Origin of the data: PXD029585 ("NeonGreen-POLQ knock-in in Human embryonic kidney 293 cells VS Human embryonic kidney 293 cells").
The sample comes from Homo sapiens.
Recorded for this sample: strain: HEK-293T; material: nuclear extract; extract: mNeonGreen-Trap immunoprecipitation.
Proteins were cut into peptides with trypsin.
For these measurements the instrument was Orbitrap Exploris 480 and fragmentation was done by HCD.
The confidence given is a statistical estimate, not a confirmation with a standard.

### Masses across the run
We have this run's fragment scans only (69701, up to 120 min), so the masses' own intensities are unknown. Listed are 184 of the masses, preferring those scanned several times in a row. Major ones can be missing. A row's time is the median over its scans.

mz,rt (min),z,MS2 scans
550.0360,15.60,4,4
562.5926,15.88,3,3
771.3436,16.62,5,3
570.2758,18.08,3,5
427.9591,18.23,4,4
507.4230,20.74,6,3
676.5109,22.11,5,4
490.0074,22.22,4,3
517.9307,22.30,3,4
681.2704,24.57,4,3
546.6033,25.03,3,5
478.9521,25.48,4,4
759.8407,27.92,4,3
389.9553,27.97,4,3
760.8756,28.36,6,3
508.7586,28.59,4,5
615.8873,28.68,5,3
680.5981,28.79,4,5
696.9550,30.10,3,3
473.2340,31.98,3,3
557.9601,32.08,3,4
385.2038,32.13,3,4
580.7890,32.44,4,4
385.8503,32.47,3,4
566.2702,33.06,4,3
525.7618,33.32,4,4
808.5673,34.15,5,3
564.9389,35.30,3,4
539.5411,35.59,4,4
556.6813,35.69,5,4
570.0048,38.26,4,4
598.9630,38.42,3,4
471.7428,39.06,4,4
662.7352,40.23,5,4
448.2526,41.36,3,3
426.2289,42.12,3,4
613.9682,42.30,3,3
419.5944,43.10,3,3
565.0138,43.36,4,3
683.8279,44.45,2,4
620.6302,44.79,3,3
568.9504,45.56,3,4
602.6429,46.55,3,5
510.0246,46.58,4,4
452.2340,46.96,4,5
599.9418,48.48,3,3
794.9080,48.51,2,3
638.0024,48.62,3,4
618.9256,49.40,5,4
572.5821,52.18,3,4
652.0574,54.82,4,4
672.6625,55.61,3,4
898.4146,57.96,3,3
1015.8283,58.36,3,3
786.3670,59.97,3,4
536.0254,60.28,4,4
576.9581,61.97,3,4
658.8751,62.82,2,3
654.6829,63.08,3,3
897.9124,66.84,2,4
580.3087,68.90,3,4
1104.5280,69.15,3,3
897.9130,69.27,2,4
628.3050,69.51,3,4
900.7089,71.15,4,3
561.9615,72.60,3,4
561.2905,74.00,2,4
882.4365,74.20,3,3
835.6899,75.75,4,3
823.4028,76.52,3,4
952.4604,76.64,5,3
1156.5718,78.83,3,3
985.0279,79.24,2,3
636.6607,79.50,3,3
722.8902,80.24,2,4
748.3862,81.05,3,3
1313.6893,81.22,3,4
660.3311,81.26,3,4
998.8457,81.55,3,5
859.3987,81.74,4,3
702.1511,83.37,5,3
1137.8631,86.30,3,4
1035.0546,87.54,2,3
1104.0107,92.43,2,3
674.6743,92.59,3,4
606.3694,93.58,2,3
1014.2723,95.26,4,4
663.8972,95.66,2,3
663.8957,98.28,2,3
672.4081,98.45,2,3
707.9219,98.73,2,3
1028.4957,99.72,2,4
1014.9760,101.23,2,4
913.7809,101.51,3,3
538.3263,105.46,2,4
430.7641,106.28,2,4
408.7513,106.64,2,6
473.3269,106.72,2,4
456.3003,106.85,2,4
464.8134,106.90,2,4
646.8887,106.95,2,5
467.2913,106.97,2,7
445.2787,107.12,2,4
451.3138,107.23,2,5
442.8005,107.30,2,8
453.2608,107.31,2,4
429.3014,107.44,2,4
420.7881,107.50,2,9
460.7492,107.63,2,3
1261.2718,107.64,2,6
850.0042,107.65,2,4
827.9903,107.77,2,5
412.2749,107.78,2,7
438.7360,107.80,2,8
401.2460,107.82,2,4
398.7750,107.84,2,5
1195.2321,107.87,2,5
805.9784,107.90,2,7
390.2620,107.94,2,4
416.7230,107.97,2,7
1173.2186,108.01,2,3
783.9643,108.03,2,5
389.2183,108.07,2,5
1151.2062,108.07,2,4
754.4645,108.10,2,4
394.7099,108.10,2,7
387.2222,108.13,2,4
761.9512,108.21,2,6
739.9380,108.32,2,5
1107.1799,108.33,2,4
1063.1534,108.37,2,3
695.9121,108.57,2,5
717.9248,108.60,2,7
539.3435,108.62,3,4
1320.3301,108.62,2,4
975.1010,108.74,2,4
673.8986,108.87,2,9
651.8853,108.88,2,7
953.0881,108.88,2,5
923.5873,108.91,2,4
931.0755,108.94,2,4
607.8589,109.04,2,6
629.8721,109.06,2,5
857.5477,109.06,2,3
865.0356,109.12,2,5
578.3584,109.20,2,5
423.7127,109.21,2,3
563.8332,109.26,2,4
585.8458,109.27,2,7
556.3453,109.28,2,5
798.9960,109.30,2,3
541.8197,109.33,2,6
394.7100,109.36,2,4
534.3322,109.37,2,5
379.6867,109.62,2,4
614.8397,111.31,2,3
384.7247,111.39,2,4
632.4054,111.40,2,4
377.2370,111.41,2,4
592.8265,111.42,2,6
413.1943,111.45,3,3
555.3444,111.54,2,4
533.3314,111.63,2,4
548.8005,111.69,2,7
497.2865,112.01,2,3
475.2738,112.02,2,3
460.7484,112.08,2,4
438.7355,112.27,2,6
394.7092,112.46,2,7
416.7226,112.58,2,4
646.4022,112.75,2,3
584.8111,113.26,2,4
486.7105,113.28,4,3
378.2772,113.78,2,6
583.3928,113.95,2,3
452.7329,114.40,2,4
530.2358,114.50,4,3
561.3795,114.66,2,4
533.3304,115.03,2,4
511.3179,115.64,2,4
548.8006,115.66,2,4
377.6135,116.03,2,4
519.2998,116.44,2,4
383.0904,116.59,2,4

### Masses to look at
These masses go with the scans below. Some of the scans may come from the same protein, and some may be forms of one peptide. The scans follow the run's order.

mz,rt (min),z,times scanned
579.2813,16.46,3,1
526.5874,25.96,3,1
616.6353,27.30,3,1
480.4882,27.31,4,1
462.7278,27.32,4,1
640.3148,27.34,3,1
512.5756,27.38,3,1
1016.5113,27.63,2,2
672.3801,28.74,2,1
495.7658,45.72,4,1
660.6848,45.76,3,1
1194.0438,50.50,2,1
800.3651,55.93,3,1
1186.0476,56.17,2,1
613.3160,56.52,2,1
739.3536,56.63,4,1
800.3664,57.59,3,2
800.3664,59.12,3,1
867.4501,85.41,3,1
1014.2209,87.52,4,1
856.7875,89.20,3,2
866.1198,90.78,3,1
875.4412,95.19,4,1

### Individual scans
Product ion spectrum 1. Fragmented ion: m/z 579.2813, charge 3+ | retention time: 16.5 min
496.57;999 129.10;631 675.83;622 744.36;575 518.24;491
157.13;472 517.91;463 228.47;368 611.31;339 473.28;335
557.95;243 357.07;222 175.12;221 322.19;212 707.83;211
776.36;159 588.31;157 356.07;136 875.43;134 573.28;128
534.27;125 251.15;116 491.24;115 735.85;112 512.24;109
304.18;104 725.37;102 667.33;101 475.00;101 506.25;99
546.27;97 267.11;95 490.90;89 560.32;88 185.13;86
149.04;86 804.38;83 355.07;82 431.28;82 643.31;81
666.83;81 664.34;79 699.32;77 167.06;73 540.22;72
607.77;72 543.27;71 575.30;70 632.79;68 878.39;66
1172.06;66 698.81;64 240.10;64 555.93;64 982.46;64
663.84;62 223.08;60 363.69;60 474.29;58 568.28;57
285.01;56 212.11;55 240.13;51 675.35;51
Shortlist:
  ALHEM(+15.99)REQHDAQVR | high
Protein: Lamin-B1 (LMNB1, P20700)
Assignments:
675.83: y11-CH4SO++
744.36: y12-CH4SO++
518.24: y12+++ 13C
157.13: a2
517.91: y12+++
611.31: y10-CH4SO++
473.28: y4
557.95: parent-CH4SO+++
175.12: y1
322.19: b3
707.83: y11++
776.36: y12++
588.31: y5
573.28: parent-H2O+++
534.27: b5-CH4SO
304.18: b3-H2O
725.37: y6
185.13: b2
643.31: y10++
699.32: y11-NH3++

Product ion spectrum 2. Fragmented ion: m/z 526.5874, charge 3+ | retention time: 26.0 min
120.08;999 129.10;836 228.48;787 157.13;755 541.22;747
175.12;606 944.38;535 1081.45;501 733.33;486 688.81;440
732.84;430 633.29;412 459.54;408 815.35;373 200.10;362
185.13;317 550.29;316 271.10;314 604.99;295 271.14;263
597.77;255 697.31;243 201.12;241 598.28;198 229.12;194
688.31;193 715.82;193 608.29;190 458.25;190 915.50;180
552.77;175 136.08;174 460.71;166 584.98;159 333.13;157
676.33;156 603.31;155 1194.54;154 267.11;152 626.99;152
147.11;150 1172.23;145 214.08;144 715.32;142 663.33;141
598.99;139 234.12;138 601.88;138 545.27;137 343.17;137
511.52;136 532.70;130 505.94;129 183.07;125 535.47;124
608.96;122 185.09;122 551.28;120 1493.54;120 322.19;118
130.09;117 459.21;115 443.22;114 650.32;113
Shortlist:
  LAQALHEMREQHD | high
Protein: Lamin-B1 (LMNB1, P20700)
Assignments:
157.13: a2
541.22: y8++
944.38: y7
1081.45: y8
733.33: y12++ 13C
688.81: y11-NH3++
732.84: y12++
633.29: y10++
815.35: y6
185.13: b2
271.10: y2
271.14: int(AQA)
597.77: y9++
697.31: y11++
688.31: y11-H2O++
1194.54: y9
532.70: y8-NH3++
322.19: int(ALH)

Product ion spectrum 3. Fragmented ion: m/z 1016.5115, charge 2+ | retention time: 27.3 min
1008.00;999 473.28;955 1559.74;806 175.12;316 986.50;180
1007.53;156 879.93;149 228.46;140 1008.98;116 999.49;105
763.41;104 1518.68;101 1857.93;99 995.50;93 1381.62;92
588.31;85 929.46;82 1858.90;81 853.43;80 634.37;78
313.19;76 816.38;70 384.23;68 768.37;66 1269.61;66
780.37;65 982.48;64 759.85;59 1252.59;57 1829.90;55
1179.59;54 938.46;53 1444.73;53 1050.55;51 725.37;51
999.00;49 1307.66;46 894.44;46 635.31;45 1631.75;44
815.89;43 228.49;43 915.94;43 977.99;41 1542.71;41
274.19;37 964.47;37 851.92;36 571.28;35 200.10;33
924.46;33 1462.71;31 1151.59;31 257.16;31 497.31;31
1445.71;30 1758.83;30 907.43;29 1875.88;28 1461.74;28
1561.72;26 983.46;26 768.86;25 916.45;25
Compared with scan 2, this peptide measures about 454.27 Da heavier. Moved by the same mass, divided by the ion's charge: that scan's y2 to 725.37 (y6 here), y6 to 1269.61 (y10 here), y8++ to 768.37 (y12++ here), y11++ to 924.46 (y15++ here).
Shortlist:
  LAQALHEMREQHDAQVR | high
Protein: Lamin-B1 (LMNB1, P20700)
Assignments:
1008.00: parent-NH3++
473.28: y4
1559.74: b13
175.12: y1
879.93: b15++
763.41: b7
1518.68: y12-NH3
1857.93: b16
1381.62: y11-NH3
588.31: y5
929.46: b16++
853.43: y7
634.37: b6
313.19: b3
816.38: y13-NH3++
384.23: b4
768.37: y12++
1269.61: y10
780.37: b13++
982.48: y8
759.85: y12-NH3++
1252.59: y10-NH3
1829.90: y15-H2O
1179.59: b10
1444.73: b12
1050.55: b9
725.37: y6
1307.66: b11
894.44: b8
635.31: y10++
1631.75: y13-NH3
815.89: b14++
915.94: y15-NH3++
1542.71: b13-NH3
274.19: y2
964.47: y8-H2O
851.92: y14-NH3++
571.28: y5-NH3
200.10: int(AQ)
924.46: y15++
257.16: y2-NH3
497.31: b5
1758.83: b15

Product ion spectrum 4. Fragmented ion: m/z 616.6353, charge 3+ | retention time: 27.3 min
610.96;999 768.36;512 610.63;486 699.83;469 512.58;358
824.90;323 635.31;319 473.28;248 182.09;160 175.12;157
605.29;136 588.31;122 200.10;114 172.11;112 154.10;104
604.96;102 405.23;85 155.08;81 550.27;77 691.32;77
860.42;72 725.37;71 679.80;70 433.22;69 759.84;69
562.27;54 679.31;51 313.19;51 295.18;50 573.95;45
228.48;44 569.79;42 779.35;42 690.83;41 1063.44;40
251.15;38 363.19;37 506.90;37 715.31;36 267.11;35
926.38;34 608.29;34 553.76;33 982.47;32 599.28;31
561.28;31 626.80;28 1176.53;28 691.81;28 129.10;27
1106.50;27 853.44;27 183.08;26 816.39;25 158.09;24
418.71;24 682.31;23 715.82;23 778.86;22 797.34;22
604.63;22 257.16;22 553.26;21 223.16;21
Against scan 3, the neutral mass is about 184.12 Da lighter. The peaks in common include that scan's y1, y4, y5, y6, y7, y8, y10++ and y12++. Shifted by that mass: scan 3's b4 to 200.10 (b2 here), b5 to 313.19 (b3 here).
Shortlist:
  QALHEMREQHDAQVR | high
Protein: Lamin-B1 (LMNB1, P20700)
Assignments:
610.96: parent-NH3+++
768.36: y12++
610.63: parent-H2O+++
699.83: y11++
512.58: y12+++
824.90: y13++
635.31: y10++
473.28: y4
182.09: b2-H2O
175.12: y1
588.31: y5
200.10: b2
172.11: a2
550.27: y13+++
691.32: y11-NH3++
860.42: y14++
725.37: y6
679.80: b11-NH3++
433.22: b4-NH3
759.84: y12-NH3++
562.27: b9++
679.31: b11-H2O++
313.19: b3
295.18: b3-H2O
573.95: y14+++
569.79: y9++
779.35: b13-NH3++
690.83: y11-H2O++
251.15: int(LH)
363.19: y6++
715.31: b12-NH3++
267.11: int(HE)
553.76: b9-NH3++
982.47: y8
561.28: b5-H2O
626.80: y10-NH3++
1106.50: b9-NH3
853.44: y7
183.08: b2-NH3
816.39: y13-NH3++
158.09: y1-NH3
418.71: y7-NH3++
778.86: b13-H2O++
257.16: y2-NH3
553.26: b9-H2O++
223.16: int(LH-CO)

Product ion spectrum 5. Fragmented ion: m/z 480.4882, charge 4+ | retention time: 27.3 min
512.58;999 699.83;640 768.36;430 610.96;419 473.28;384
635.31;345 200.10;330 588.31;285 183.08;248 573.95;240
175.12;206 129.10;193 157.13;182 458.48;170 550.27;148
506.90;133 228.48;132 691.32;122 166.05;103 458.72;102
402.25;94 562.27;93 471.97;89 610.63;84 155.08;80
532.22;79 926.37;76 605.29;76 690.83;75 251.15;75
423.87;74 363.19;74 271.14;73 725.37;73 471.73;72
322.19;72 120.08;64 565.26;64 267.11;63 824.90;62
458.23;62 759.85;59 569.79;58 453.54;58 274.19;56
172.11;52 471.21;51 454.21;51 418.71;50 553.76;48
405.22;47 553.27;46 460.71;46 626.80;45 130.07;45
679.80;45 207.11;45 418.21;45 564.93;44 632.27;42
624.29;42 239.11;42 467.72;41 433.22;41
Relative to scan 4, this peptide measures about 71.04 Da heavier. Recurring here: that scan's y9++, y10++, y11++, y12++, y12+++, y13++, y13+++ and y14+++. Shifted by that mass: that scan's b2 to 271.14 (b3 here).
Shortlist:
  AQALHEMREQHDAQVR | high
Protein: Lamin-B1 (LMNB1, P20700)
Assignments:
512.58: y12+++
699.83: y11++
768.36: y12++
473.28: y4
635.31: y10++
200.10: b2
588.31: y5
183.08: b2-NH3
573.95: y14+++
175.12: y1
550.27: y13+++
691.32: y11-NH3++
402.25: y3
690.83: y11-H2O++
251.15: int(LH)
423.87: y10+++
363.19: y6++
271.14: b3
725.37: y6
322.19: int(ALH)
267.11: int(HE)
824.90: y13++
759.85: y12-NH3++
569.79: y9++
274.19: y2
172.11: a2
418.71: y7-NH3++
626.80: y10-NH3++
418.21: y7-H2O++
239.11: int(HE-CO)

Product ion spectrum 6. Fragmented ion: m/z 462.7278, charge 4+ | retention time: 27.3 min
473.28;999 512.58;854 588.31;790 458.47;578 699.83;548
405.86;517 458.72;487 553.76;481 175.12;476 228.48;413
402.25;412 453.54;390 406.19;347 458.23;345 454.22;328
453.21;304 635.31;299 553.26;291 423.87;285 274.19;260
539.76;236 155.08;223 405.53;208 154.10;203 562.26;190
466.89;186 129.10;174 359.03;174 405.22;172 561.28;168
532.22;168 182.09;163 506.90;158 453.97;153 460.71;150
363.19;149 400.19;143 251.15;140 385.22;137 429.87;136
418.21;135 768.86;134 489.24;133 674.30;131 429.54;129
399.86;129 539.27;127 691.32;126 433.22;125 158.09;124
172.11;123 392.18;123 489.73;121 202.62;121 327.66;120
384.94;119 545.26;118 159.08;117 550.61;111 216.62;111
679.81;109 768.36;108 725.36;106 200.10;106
Same neutral mass as scan 4, at another charge and at about the same time. Shared peaks include scan 4's y4, y5, y6, y6++, y10++, y11++, y12++ and y12+++.
Shortlist:
  QALHEMREQHDAQVR | high
Protein: Lamin-B1 (LMNB1, P20700)
Assignments:
473.28: y4
512.58: y12+++
588.31: y5
458.47: parent-NH3++++
699.83: y11++
458.72: parent-NH3++++ 13C
553.76: b9-NH3++
175.12: y1
402.25: y3
458.23: parent-H2O++++
635.31: y10++
553.26: b9-H2O++
423.87: y10+++
274.19: y2
562.26: b9++
466.89: y11+++
561.28: b5-H2O
182.09: b2-H2O
363.19: y6++
251.15: int(LH)
385.22: y3-NH3
418.21: y7-H2O++
768.86: y12++ 13C
489.24: b8-H2O++
691.32: y11-NH3++
433.22: b4-NH3
158.09: y1-NH3
172.11: a2
489.73: b8-NH3++
216.62: b4-H2O++
679.81: b11-NH3++
768.36: y12++
725.36: y6
200.10: b2

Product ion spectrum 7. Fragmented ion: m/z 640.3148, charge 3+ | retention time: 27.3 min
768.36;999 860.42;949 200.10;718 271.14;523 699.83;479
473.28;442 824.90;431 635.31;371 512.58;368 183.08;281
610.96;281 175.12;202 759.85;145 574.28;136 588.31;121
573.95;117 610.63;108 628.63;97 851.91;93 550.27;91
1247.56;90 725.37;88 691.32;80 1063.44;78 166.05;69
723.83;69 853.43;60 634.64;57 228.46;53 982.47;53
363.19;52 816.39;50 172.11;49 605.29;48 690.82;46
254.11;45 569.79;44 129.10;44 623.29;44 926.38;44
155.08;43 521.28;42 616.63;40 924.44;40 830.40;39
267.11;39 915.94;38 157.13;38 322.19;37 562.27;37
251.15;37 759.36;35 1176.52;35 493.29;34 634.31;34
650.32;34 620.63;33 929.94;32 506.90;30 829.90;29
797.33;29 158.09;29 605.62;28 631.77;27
Same neutral mass as scan 5, in a different charge state and at about the same time. Recurring here: that scan's y6++, y9++, y10++, y11++, y12++, y13++, y13+++ and y14+++.
Shortlist:
  AQALHEMREQHDAQVR | high
Protein: Lamin-B1 (LMNB1, P20700)
Assignments:
768.36: y12++
860.42: y14++
200.10: b2
271.14: b3
699.83: y11++
473.28: y4
824.90: y13++
635.31: y10++
183.08: b2-NH3
175.12: y1
759.85: y12-NH3++
574.28: y14+++ 13C
588.31: y5
573.95: y14+++
851.91: y14-NH3++
550.27: y13+++
725.37: y6
691.32: y11-NH3++
723.83: b12++
853.43: y7
634.64: parent-NH3+++
982.47: y8
363.19: y6++
816.39: y13-NH3++
172.11: a2
690.82: y11-H2O++
254.11: b3-NH3
569.79: y9++
521.28: b5
616.63: y15+++
924.44: y15++
267.11: int(HE)
915.94: y15-NH3++
322.19: int(ALH)
251.15: int(LH)
759.36: b13++
493.29: a5
634.31: parent-H2O+++
650.32: b6
158.09: y1-NH3

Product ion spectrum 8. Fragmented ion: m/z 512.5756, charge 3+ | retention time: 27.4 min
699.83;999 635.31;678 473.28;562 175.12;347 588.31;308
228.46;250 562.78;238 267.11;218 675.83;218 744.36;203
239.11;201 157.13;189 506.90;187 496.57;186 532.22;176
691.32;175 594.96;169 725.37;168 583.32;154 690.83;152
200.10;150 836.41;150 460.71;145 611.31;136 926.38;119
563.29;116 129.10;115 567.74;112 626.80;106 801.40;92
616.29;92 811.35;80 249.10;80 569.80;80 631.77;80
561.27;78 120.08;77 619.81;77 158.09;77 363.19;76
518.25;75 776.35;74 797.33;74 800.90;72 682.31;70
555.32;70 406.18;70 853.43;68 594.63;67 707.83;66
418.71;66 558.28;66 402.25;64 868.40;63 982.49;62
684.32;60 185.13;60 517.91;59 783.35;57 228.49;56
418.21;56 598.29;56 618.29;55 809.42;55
Against scan 6, this peptide measures about 312.18 Da lighter. Recurring here: scan 6's y1, y3, y4, y5, y6, y6++, y10++ and y11++. Moved by the same mass, divided by the ion's charge: that scan's b9++ to 406.18 (b6++ here).
Shortlist:
  HEMREQHDAQVR | high
Protein: Lamin-B1 (LMNB1, P20700)
Assignments:
699.83: y11++
635.31: y10++
473.28: y4
175.12: y1
588.31: y5
267.11: b2
239.11: a2
506.90: parent-NH3+++
532.22: b8++
691.32: y11-NH3++
725.37: y6
690.83: y11-H2O++
200.10: int(AQ)
836.41: y7-NH3
567.74: b9++
626.80: y10-NH3++
811.35: b6
249.10: b2-H2O
569.80: y9++
631.77: b10++
561.27: y9-NH3++
158.09: y1-NH3
363.19: y6++
406.18: b6++
853.43: y7
418.71: y7-NH3++
402.25: y3
418.21: y7-H2O++

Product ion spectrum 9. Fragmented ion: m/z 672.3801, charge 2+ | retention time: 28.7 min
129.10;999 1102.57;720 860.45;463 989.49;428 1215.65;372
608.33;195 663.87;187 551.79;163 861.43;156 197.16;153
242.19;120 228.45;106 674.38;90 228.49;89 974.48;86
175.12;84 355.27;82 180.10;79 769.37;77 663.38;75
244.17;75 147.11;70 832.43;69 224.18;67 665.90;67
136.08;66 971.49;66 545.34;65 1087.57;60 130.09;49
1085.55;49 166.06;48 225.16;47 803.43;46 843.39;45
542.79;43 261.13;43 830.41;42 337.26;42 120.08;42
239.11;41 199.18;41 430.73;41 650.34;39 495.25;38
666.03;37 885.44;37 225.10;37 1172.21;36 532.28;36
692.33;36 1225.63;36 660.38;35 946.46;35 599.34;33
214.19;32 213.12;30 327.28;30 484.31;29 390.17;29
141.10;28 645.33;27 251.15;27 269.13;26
Shortlist:
  KLLEGEEERLK | high
Protein: Lamin-B1 (LMNB1, P20700) (or a close relative)
Assignments:
129.10: y1-H2O
1102.57: y9
860.45: y7
989.49: y8
1215.65: y10
608.33: y10++
663.87: parent-NH3++
551.79: y9++
242.19: b2
674.38: y5
355.27: b3
663.38: parent-H2O++
147.11: y1
224.18: b2-H2O
971.49: y8-H2O
545.34: y4
130.09: y1-NH3
1085.55: y9-NH3
225.16: b2-NH3
803.43: y6
542.79: b9++
337.26: b3-H2O
430.73: y7++
495.25: y8++
214.19: a2
327.28: a3
484.31: b4

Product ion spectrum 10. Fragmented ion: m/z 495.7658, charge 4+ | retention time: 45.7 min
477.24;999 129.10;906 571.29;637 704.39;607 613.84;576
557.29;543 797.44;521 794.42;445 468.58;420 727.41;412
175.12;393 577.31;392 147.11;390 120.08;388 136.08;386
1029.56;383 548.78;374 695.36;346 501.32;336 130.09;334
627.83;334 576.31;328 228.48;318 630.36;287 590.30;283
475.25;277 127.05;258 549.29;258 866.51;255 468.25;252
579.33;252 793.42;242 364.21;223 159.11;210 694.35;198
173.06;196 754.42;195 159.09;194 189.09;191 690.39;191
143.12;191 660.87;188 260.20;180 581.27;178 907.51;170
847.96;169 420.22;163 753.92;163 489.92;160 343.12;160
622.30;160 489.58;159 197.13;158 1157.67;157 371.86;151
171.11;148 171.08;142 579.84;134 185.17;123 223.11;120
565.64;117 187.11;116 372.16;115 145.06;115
Shortlist:
  IGDTSVSYKYTSRYVLK | high
Protein: Lamin-B1 (LMNB1, P20700)
Assignments:
129.10: y1-H2O
704.39: y11++
797.44: y13++
147.11: y1
136.08: Imm-Y
1029.56: y8
130.09: y1-NH3
866.51: y7
754.42: y12++ 13C
143.12: a2
660.87: y10++
260.20: y2
847.96: y14++
753.92: y12++
1157.67: y9
171.11: b2
565.64: y14+++
Probable co-eluting peptide: SQIHDIVLVGGSTR, charge 3, m/z 494.61; its peaks: y1 175.12, y4 420.22, y5 477.24, y6 576.31, b5 581.27, b6 694.35, b7 793.42

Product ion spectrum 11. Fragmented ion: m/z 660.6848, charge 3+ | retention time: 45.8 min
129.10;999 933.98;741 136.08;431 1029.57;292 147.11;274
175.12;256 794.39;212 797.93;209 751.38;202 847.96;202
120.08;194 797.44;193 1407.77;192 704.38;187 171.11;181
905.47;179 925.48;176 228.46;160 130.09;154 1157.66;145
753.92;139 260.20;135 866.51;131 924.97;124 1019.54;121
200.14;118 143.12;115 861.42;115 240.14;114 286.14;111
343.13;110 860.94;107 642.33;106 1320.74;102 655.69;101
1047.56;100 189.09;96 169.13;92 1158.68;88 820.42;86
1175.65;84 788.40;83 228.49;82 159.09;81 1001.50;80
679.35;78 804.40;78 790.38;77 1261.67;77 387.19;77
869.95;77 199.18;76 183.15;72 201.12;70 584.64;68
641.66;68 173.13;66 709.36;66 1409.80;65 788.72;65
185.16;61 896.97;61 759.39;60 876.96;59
The same neutral mass as scan 10, in a different charge state and at about the same time. Recurring here: that scan's y2, y7, y8, y9, y11++, y12++, y13++ and y14++.
Shortlist:
  IGDTSVSYKYTSRYVLK | high
Protein: Lamin-B1 (LMNB1, P20700)
Assignments:
129.10: y1-H2O
933.98: y16++
136.08: Imm-Y
1029.57: y8
147.11: y1
847.96: y14++
797.44: y13++
1407.77: y11
704.38: y11++
171.11: b2
905.47: y15++
925.48: y16-NH3++
130.09: y1-NH3
1157.66: y9
753.92: y12++
260.20: y2
866.51: y7
924.97: y16-H2O++
143.12: a2
286.14: b3
860.94: b15++
1320.74: y10
189.09: int(TS)
387.19: b4

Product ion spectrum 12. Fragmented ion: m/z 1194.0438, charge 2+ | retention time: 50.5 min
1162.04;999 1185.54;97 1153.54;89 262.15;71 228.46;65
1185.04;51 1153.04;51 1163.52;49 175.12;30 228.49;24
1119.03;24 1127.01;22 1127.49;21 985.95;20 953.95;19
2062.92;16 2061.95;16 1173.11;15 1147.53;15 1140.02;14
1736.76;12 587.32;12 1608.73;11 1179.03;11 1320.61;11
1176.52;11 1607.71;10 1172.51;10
Shortlist:
  LSSEMNTSTVNSAREELM(+15.99)ESR | medium
  LSSEM(+15.99)NTSTVNSAREELMESR | very low
Protein: Lamin-B1 (LMNB1, P20700)
Assignments, taking the likeliest candidate:
1162.04: parent-CH4SO++
1185.54: parent-NH3++
262.15: y2
1185.04: parent-H2O++
175.12: y1
985.95: y17++
953.95: y17-CH4SO++
2061.95: b19-CH4SO
1736.76: b16
587.32: y5-CH4SO

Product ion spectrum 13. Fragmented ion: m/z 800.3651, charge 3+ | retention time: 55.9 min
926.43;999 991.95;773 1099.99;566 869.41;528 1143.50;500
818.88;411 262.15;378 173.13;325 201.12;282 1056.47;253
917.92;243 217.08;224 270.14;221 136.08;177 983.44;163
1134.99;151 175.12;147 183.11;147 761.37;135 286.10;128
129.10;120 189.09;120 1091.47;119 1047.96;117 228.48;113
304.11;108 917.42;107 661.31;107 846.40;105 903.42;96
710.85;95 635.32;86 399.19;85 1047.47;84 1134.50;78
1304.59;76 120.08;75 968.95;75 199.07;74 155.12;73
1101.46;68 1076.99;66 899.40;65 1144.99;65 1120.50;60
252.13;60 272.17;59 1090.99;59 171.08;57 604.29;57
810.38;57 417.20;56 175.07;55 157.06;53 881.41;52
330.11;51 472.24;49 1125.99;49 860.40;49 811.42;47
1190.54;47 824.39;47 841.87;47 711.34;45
Shortlist:
  LSSEMNTS(+27.99)TVNSAREELMESR | fairly high
Protein: Lamin-B1 (LMNB1, P20700)
Assignments:
926.43: y16++
991.95: y17++
1099.99: y19++
869.41: y15++
1143.50: y20++
818.88: y14++
262.15: y2
173.13: a2
201.12: b2
1056.47: y18++
917.92: y16-NH3++
217.08: int(SE)
270.14: b3-H2O
983.44: y17-NH3++
1134.99: y20-NH3++
175.12: y1
183.11: b2-H2O
761.37: y13++
286.10: int(SSE-H2O)
189.09: int(SE-CO)
1091.47: y19-NH3++
1047.96: y18-NH3++
304.11: int(SSE)
917.42: y16-H2O++
661.31: y11++
710.85: y12++
635.32: y5
399.19: b4-H2O
1047.47: y18-H2O++
1134.50: y20-H2O++
1304.59: y11-NH3
199.07: int(SE-H2O)
1090.99: y19-H2O++
604.29: y10++
417.20: b4
175.07: int(SS)
157.06: int(SS-H2O)
860.40: y15-H2O++
1190.54: y10-NH3

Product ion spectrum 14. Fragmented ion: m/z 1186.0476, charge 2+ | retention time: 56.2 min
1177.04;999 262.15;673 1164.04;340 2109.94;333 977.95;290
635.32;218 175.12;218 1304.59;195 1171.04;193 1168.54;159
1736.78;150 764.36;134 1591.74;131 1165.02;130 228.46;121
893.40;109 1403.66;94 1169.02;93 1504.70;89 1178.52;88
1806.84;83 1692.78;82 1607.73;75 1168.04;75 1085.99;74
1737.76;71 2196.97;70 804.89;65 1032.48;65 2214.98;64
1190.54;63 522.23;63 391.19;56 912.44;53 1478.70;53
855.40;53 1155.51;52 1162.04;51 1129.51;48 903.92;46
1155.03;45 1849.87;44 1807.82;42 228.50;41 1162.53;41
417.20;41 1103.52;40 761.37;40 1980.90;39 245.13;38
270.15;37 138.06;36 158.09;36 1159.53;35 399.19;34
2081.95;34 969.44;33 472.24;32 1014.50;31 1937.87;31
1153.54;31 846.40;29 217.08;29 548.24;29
Compared with scan 13, the neutral mass is about 27.99 Da lighter. Recurring here: that scan's b4, y1, y2, y5 and y13++. Moved by the same mass, divided by the ion's charge: that scan's y14++ to 804.89, y15++ to 855.40, y16++ to 912.44, y17++ to 977.95, y19++ to 1085.99.
Shortlist:
  LSSEMNTSTVNSAREELMESR | high
Protein: Lamin-B1 (LMNB1, P20700)
Assignments:
1177.04: parent-H2O++
262.15: y2
2109.94: b19
977.95: y17++
635.32: y5
175.12: y1
1304.59: b13-H2O
1736.78: b16
764.36: y6
1591.74: y14-NH3
893.40: y7
1403.66: y12-NH3
1504.70: y13-NH3
1806.84: y16-NH3
1692.78: y15-NH3
1607.73: b15
1085.99: y19++
2196.97: b20
804.89: y14++
1190.54: y10-NH3
522.23: y4
391.19: y3
912.44: y16++
1478.70: b14
855.40: y15++
1129.51: y20++
903.92: y16-NH3++
1849.87: b17
417.20: b4
1103.52: y9-NH3
761.37: y13++
1980.90: b18
245.13: y2-NH3
270.15: b3-H2O
158.09: y1-NH3
399.19: b4-H2O
2081.95: a19
969.44: y17-NH3++
1937.87: y17-NH3
846.40: y15-H2O++
217.08: int(SE)
548.24: b5

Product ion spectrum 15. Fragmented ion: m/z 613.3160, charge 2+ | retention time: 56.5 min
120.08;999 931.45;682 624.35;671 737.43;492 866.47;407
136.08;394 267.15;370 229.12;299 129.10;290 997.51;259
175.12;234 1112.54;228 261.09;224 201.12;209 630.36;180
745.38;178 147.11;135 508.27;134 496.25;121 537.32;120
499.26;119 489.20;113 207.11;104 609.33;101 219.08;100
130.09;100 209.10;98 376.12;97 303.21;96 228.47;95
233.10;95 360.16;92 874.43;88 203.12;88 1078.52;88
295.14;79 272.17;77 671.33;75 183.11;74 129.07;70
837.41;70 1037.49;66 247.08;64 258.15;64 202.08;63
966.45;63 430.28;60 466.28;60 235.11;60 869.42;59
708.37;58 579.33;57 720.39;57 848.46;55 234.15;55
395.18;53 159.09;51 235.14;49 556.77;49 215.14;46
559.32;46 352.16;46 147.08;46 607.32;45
Shortlist:
  LDMEISAYRK | high
Protein: Lamin-B1 (LMNB1, P20700)
Assignments:
624.35: y5
737.43: y6
866.47: y7
136.08: Imm-Y
229.12: b2
129.10: y1-H2O
997.51: y8
1112.54: y9
261.09: int(ME)
201.12: a2
147.11: y1
537.32: y4
499.26: y8++
489.20: b4
207.11: int(AY-CO)
219.08: int(DM-CO)
130.09: y1-NH3
376.12: int(DME)
303.21: y2
233.10: int(ME-CO)
360.16: b3
247.08: int(DM)
466.28: y3
235.11: int(AY)
848.46: y7-H2O
556.77: y9++
607.32: y5-NH3

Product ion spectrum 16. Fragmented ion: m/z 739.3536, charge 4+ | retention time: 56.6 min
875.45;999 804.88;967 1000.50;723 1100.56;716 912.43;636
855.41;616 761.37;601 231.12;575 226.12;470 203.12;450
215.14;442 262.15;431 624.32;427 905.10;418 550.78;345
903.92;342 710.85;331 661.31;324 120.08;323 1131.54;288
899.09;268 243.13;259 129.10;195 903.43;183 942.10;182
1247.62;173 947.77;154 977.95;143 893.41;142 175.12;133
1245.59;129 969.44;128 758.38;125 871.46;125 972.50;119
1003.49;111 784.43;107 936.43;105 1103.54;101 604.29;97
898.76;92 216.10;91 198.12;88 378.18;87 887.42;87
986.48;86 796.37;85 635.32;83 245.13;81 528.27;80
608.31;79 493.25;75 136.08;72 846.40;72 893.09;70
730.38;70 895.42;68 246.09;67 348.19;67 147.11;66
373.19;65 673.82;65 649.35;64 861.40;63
Compared with scan 14, this peptide measures about 583.30 Da heavier. Recurring here: that scan's y1, y2, y5, y13++, y14++, y15++, y16++ and y17++. Moved by the same mass: scan 14's b4 to 1000.50 (b9 here), b5 to 1131.54 (b10 here).
Shortlist:
  LENARLSSEMNTSTVNSAREELMESR | high
Protein: Lamin-B1 (LMNB1, P20700)
Assignments:
804.88: y14++
1000.50: b9
912.43: y16++
855.41: y15++
761.37: y13++
215.14: a2
262.15: y2
903.92: y16-NH3++
710.85: y12++
661.31: y11++
1131.54: b10
243.13: b2
903.43: y16-H2O++
947.77: y25+++
977.95: y17++
175.12: y1
1245.59: b11
969.44: y17-NH3++
871.46: b8
972.50: a9
784.43: b7
1103.54: a10
604.29: y10++
216.10: int(NT)
796.37: y14-NH3++
635.32: y5
245.13: y2-NH3
846.40: y15-H2O++
246.09: int(MN)
373.19: y3-H2O
673.82: b12++

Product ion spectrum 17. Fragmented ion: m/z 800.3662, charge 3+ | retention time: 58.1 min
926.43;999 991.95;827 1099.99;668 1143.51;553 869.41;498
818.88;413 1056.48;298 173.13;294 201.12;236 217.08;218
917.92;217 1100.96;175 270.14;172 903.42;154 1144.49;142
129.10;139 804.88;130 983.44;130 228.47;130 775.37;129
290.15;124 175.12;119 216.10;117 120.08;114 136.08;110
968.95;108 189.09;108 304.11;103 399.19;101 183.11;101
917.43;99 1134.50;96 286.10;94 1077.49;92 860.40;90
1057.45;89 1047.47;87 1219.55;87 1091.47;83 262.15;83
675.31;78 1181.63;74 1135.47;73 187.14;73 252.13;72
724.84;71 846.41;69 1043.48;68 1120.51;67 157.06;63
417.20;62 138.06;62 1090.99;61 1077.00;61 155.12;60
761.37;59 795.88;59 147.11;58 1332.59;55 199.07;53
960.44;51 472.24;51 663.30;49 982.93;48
The same precursor as scan 13, but 2 min later. A modification may sit on another residue here, which would move the fragments between the two sites. The peaks in common include that scan's y1, y14++, y15++, y16++, y17++, y18++, y19++ and y20++.
Shortlist:
  LSSEMNTSTVNSAREELMES(+27.99)R | fairly high
Protein: Lamin-B1 (LMNB1, P20700)
Assignments:
926.43: y16++
991.95: y17++
1099.99: y19++
1143.51: y20++
869.41: y15++
818.88: y14++
1056.48: y18++
173.13: a2
201.12: b2
217.08: int(SE)
917.92: y16-NH3++
270.14: b3-H2O
983.44: y17-NH3++
775.37: y13++
290.15: y2
175.12: y1
216.10: int(NT)
189.09: int(TS)
304.11: int(SSE)
399.19: b4-H2O
183.11: b2-H2O
917.43: y16-H2O++
1134.50: y20-H2O++
286.10: int(SSE-H2O)
1077.49: y8
860.40: y15-H2O++
1047.47: y18-H2O++
1091.47: y19-NH3++
675.31: y11++
724.84: y12++
417.20: b4
1090.99: y19-H2O++
1332.59: y11-NH3
199.07: int(SE-H2O)
663.30: y5
982.93: y17-H2O++

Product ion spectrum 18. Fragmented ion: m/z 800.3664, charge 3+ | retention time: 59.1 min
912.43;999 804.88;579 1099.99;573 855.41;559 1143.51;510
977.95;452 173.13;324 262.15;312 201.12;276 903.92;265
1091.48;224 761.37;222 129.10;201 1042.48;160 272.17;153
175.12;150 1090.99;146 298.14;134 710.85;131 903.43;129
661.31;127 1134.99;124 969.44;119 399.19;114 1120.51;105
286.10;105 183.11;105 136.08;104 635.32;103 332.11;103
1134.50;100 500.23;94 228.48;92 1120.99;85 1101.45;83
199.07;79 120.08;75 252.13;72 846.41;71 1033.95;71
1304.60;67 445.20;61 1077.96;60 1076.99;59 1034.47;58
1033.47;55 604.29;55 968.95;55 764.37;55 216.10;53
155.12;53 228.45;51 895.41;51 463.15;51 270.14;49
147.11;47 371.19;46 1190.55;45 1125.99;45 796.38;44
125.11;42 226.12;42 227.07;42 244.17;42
The same precursor as scan 17. A modification may sit on another residue here, which would move the fragments between the two sites. Recurring here: that scan's b2, y1, y19++ and y20++.
Shortlist:
  LSS(+27.99)EMNTSTVNSAREELMESR | fairly high
Protein: Lamin-B1 (LMNB1, P20700)
Assignments:
912.43: y16++
804.88: y14++
1099.99: y19++
855.41: y15++
1143.51: y20++
977.95: y17++
173.13: a2
262.15: y2
201.12: b2
903.92: y16-NH3++
1091.48: y19-NH3++
761.37: y13++
1042.48: y18++
175.12: y1
1090.99: y19-H2O++
298.14: b3-H2O
710.85: y12++
903.43: y16-H2O++
661.31: y11++
1134.99: y20-NH3++
969.44: y17-NH3++
183.11: b2-H2O
635.32: y5
332.11: int(SS(+27.99)E)
1134.50: y20-H2O++
846.41: y15-H2O++
1033.95: y18-NH3++
1304.60: y11-NH3
445.20: b4
1033.47: y18-H2O++
604.29: y10++
968.95: y17-H2O++
764.37: y6
216.10: int(NT)
463.15: int(SS(+27.99)EM)
1190.55: y10-NH3
796.38: y14-NH3++

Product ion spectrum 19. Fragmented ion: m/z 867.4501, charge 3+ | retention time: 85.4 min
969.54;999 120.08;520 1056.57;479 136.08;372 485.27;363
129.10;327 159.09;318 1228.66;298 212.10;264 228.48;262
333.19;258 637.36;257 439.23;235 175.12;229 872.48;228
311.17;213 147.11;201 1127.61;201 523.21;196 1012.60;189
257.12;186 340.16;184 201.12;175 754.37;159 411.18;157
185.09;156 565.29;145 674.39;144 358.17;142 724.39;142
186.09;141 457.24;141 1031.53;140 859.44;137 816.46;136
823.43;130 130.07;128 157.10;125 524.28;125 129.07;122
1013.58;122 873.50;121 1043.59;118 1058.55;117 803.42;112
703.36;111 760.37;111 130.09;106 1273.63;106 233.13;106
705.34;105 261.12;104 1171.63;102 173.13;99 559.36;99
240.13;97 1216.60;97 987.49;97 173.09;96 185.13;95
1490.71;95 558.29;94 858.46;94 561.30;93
Shortlist:
  AGQTVTIW(+31.99)AANAGVTASPPTDLIWK | low
Protein: Lamin-B1 (LMNB1, P20700), if the peptide is right
Assignments:
969.54: y8
1056.57: y9
485.27: y8++
129.10: y1-H2O
159.09: Imm-W
1228.66: y11
333.19: y2
637.36: int(PPTDLI)
439.23: b5-H2O
872.48: y7
147.11: y1
1127.61: y10
257.12: b3
340.16: b4-H2O
201.12: int(TV)
185.09: int(SP)
674.39: y5
358.17: b4
186.09: int(GQ)
457.24: b5
157.10: int(GV)
129.07: b2
130.09: y1-NH3
1273.63: b13
173.13: int(TV-CO)
559.36: y4
1216.60: b12
173.09: int(TA)
558.29: b6

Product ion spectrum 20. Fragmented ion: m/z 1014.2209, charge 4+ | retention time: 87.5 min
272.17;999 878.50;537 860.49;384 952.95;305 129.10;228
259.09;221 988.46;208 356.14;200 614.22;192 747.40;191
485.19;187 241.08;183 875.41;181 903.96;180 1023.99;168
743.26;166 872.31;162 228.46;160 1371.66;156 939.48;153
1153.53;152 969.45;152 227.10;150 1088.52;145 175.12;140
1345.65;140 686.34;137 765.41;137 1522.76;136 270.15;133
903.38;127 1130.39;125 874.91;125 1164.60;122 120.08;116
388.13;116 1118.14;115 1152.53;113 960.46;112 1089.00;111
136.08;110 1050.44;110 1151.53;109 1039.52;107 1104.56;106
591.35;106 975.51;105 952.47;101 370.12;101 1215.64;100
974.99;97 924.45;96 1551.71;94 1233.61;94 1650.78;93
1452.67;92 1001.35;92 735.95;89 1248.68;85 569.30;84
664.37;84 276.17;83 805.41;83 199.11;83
Shortlist:
  STVFKTTIPEEEEEEEEAAGVVVEEELFHQQGT(+79.97)PR | fairly high
Protein: Lamin-B1 (LMNB1, P20700)
Assignments:
272.17: y2
878.50: b8
860.49: b8-H2O
952.95: y16++
259.09: int(EE)
988.46: y17++
356.14: int(PEE)
747.40: b7-H2O
485.19: int(PEEE)
241.08: int(EE-H2O)
875.41: b15++
903.96: y16-H3PO4++
1023.99: y18++
939.48: y17-H3PO4++
1153.53: b21++
227.10: int(PE)
1088.52: y19++
175.12: y1
1345.65: b12-NH3
765.41: b7
270.15: b3-H2O
903.38: y7
874.91: y14++
120.08: Imm-F
388.13: int(EEE)
1050.44: y8
1039.52: y19-H3PO4++
952.47: y8-H3PO4
370.12: int(EEE-H2O)
1215.64: b11-H2O
974.99: y18-H3PO4++
924.45: y15++
1452.67: y12-H3PO4
664.37: b6
276.17: int(FK)
805.41: y7-H3PO4
199.11: int(PE-CO)

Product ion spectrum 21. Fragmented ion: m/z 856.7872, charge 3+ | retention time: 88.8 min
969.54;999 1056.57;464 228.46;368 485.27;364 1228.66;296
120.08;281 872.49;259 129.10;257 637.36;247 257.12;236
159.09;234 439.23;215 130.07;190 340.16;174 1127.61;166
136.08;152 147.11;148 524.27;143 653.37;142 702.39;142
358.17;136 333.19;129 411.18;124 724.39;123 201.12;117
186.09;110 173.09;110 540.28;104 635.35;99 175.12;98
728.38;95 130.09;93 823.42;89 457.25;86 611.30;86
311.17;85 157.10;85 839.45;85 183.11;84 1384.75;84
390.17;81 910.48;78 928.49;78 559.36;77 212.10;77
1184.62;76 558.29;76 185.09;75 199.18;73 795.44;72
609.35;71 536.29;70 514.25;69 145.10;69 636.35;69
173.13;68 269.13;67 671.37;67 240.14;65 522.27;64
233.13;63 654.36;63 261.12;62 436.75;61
Shortlist:
  AGQTVTIWAANAGVTASPPTDLIWK | high
Protein: Lamin-B1 (LMNB1, P20700)
Assignments:
969.54: y8
1056.57: y9
485.27: y8++
1228.66: y11
872.49: y7
129.10: y1-H2O
637.36: int(PPTDLI)
257.12: b3
159.09: Imm-W
439.23: b5-H2O
340.16: b4-H2O
1127.61: y10
147.11: y1
524.27: int(PPTDL)
358.17: b4
333.19: y2
201.12: int(TV)
186.09: int(GQ)
173.09: int(TA)
540.28: b6-H2O
130.09: y1-NH3
457.25: b5
157.10: int(GV)
839.45: b8-H2O
183.11: int(TV-H2O)
1384.75: y13
910.48: b9-H2O
928.49: b9
559.36: y4
558.29: b6
185.09: int(SP)
145.10: int(TA-CO)
173.13: int(TV-CO)
671.37: b7
436.75: y7++

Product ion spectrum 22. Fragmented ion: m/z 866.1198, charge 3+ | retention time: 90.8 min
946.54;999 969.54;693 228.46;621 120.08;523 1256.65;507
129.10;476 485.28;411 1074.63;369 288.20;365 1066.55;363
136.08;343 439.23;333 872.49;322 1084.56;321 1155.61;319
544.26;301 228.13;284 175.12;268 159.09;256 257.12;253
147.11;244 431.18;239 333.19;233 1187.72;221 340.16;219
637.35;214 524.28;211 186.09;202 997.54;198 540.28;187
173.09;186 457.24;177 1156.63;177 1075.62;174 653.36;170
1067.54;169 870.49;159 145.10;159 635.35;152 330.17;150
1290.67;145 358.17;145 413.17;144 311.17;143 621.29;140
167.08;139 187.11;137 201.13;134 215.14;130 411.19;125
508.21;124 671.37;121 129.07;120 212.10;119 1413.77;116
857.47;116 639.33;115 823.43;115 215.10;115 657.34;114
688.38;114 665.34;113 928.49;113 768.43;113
Against scan 21, the neutral mass is about 28.00 Da heavier. Shared peaks include that scan's b5, b7, b9, y1, y2, y7, y8 and y8++. Moved by the same mass: that scan's y9 to 1084.56, y10 to 1155.61, y11 to 1256.65.
Shortlist:
  AGQTVTIWAANAGVTAS(+27.99)PPTDLIWK | fairly high
Protein: Lamin-B1 (LMNB1, P20700)
Assignments:
969.54: y8
1256.65: y11
129.10: y1-H2O
485.28: y8++
1066.55: y9-H2O
439.23: b5-H2O
872.49: y7
1084.56: y9
1155.61: y10
228.13: int(AGV)
159.09: Imm-W
257.12: b3
147.11: y1
333.19: y2
340.16: b4-H2O
637.35: int(PPTDLI)
540.28: b6-H2O
457.24: b5
653.36: b7-H2O
1067.54: y9-NH3
330.17: int(TDL)
358.17: b4
411.19: int(S(+27.99)PPT)
671.37: b7
129.07: b2
823.43: y23+++
928.49: b9

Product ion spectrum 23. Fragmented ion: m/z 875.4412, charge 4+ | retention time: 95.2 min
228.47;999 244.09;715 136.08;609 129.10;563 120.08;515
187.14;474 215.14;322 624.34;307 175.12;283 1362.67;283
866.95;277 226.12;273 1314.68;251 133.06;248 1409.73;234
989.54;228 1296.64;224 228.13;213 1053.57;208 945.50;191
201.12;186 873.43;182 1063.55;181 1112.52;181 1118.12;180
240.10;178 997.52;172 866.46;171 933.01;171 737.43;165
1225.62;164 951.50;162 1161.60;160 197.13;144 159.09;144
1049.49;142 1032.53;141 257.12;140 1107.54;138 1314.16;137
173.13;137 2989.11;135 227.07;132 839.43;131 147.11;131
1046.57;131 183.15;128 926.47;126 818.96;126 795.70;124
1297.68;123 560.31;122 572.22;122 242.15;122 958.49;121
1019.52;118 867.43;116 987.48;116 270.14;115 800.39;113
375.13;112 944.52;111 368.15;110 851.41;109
Compared with scan 15, the neutral mass is about 2273.12 Da heavier. Recurring here: that scan's y1, y5, y6, y7, y8 and y9.
Shortlist:
  DQMQQQLNDYEQLLDVKLALDMEISAYRK | fairly high
Protein: Lamin-B1 (LMNB1, P20700)
Assignments:
244.09: b2
136.08: Imm-Y
129.10: y1-H2O
624.34: y5
1409.73: y12
989.54: y17++
1296.64: y11
1053.57: y18++
1112.52: y9
1118.12: y19++
997.52: y8
866.46: y7
933.01: y16++
737.43: y6
1225.62: y10
1314.16: y22++
227.07: b2-NH3
147.11: y1
818.96: y14++
375.13: b3

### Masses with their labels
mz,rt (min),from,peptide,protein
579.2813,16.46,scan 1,ALHEM(+15.99)REQHDAQVR,LMNB1
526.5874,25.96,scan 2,LAQALHEMREQHD,LMNB1
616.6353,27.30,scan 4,QALHEMREQHDAQVR,LMNB1
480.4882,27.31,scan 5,AQALHEMREQHDAQVR,LMNB1
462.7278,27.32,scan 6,QALHEMREQHDAQVR,LMNB1
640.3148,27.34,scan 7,AQALHEMREQHDAQVR,LMNB1
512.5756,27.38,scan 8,HEMREQHDAQVR,LMNB1
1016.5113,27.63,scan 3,LAQALHEMREQHDAQVR,LMNB1
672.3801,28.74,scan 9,KLLEGEEERLK,LMNB1 (or a close relative)
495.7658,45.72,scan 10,IGDTSVSYKYTSRYVLK,LMNB1
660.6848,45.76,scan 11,IGDTSVSYKYTSRYVLK,LMNB1
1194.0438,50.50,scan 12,LSSEMNTSTVNSAREELM(+15.99)ESR (site uncertain),LMNB1
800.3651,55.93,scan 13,LSSEMNTS(+27.99)TVNSAREELMESR,LMNB1
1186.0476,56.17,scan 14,LSSEMNTSTVNSAREELMESR,LMNB1
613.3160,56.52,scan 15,LDMEISAYRK,LMNB1
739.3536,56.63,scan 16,LENARLSSEMNTSTVNSAREELMESR,LMNB1
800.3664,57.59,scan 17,LSSEMNTSTVNSAREELMES(+27.99)R,LMNB1
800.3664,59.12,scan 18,LSS(+27.99)EMNTSTVNSAREELMESR,LMNB1
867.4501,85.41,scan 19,AGQTVTIW(+31.99)AANAGVTASPPTDLIWK (uncertain),"LMNB1, if the peptide is right"
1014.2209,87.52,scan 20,STVFKTTIPEEEEEEEEAAGVVVEEELFHQQGT(+79.97)PR,LMNB1
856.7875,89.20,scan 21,AGQTVTIWAANAGVTASPPTDLIWK,LMNB1
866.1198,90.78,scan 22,AGQTVTIWAANAGVTAS(+27.99)PPTDLIWK,LMNB1
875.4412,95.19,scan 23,DQMQQQLNDYEQLLDVKLALDMEISAYRK,LMNB1

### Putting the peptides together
- Scans 1, 2, 3, 4, 5, 6, 7, 8, 9, 10, 11, 12, 13, 14, 15, 16, 17, 18, 20, 21, 22 and 23: 14 peptides of Lamin-B1 (LMNB1, P20700). These scans cover residues 242-258, 272-297, 351-389, 475-516 and 543-577 of its 586 residues. 1 of the peptides could also come from a close relative. Scan 19 may belong here too.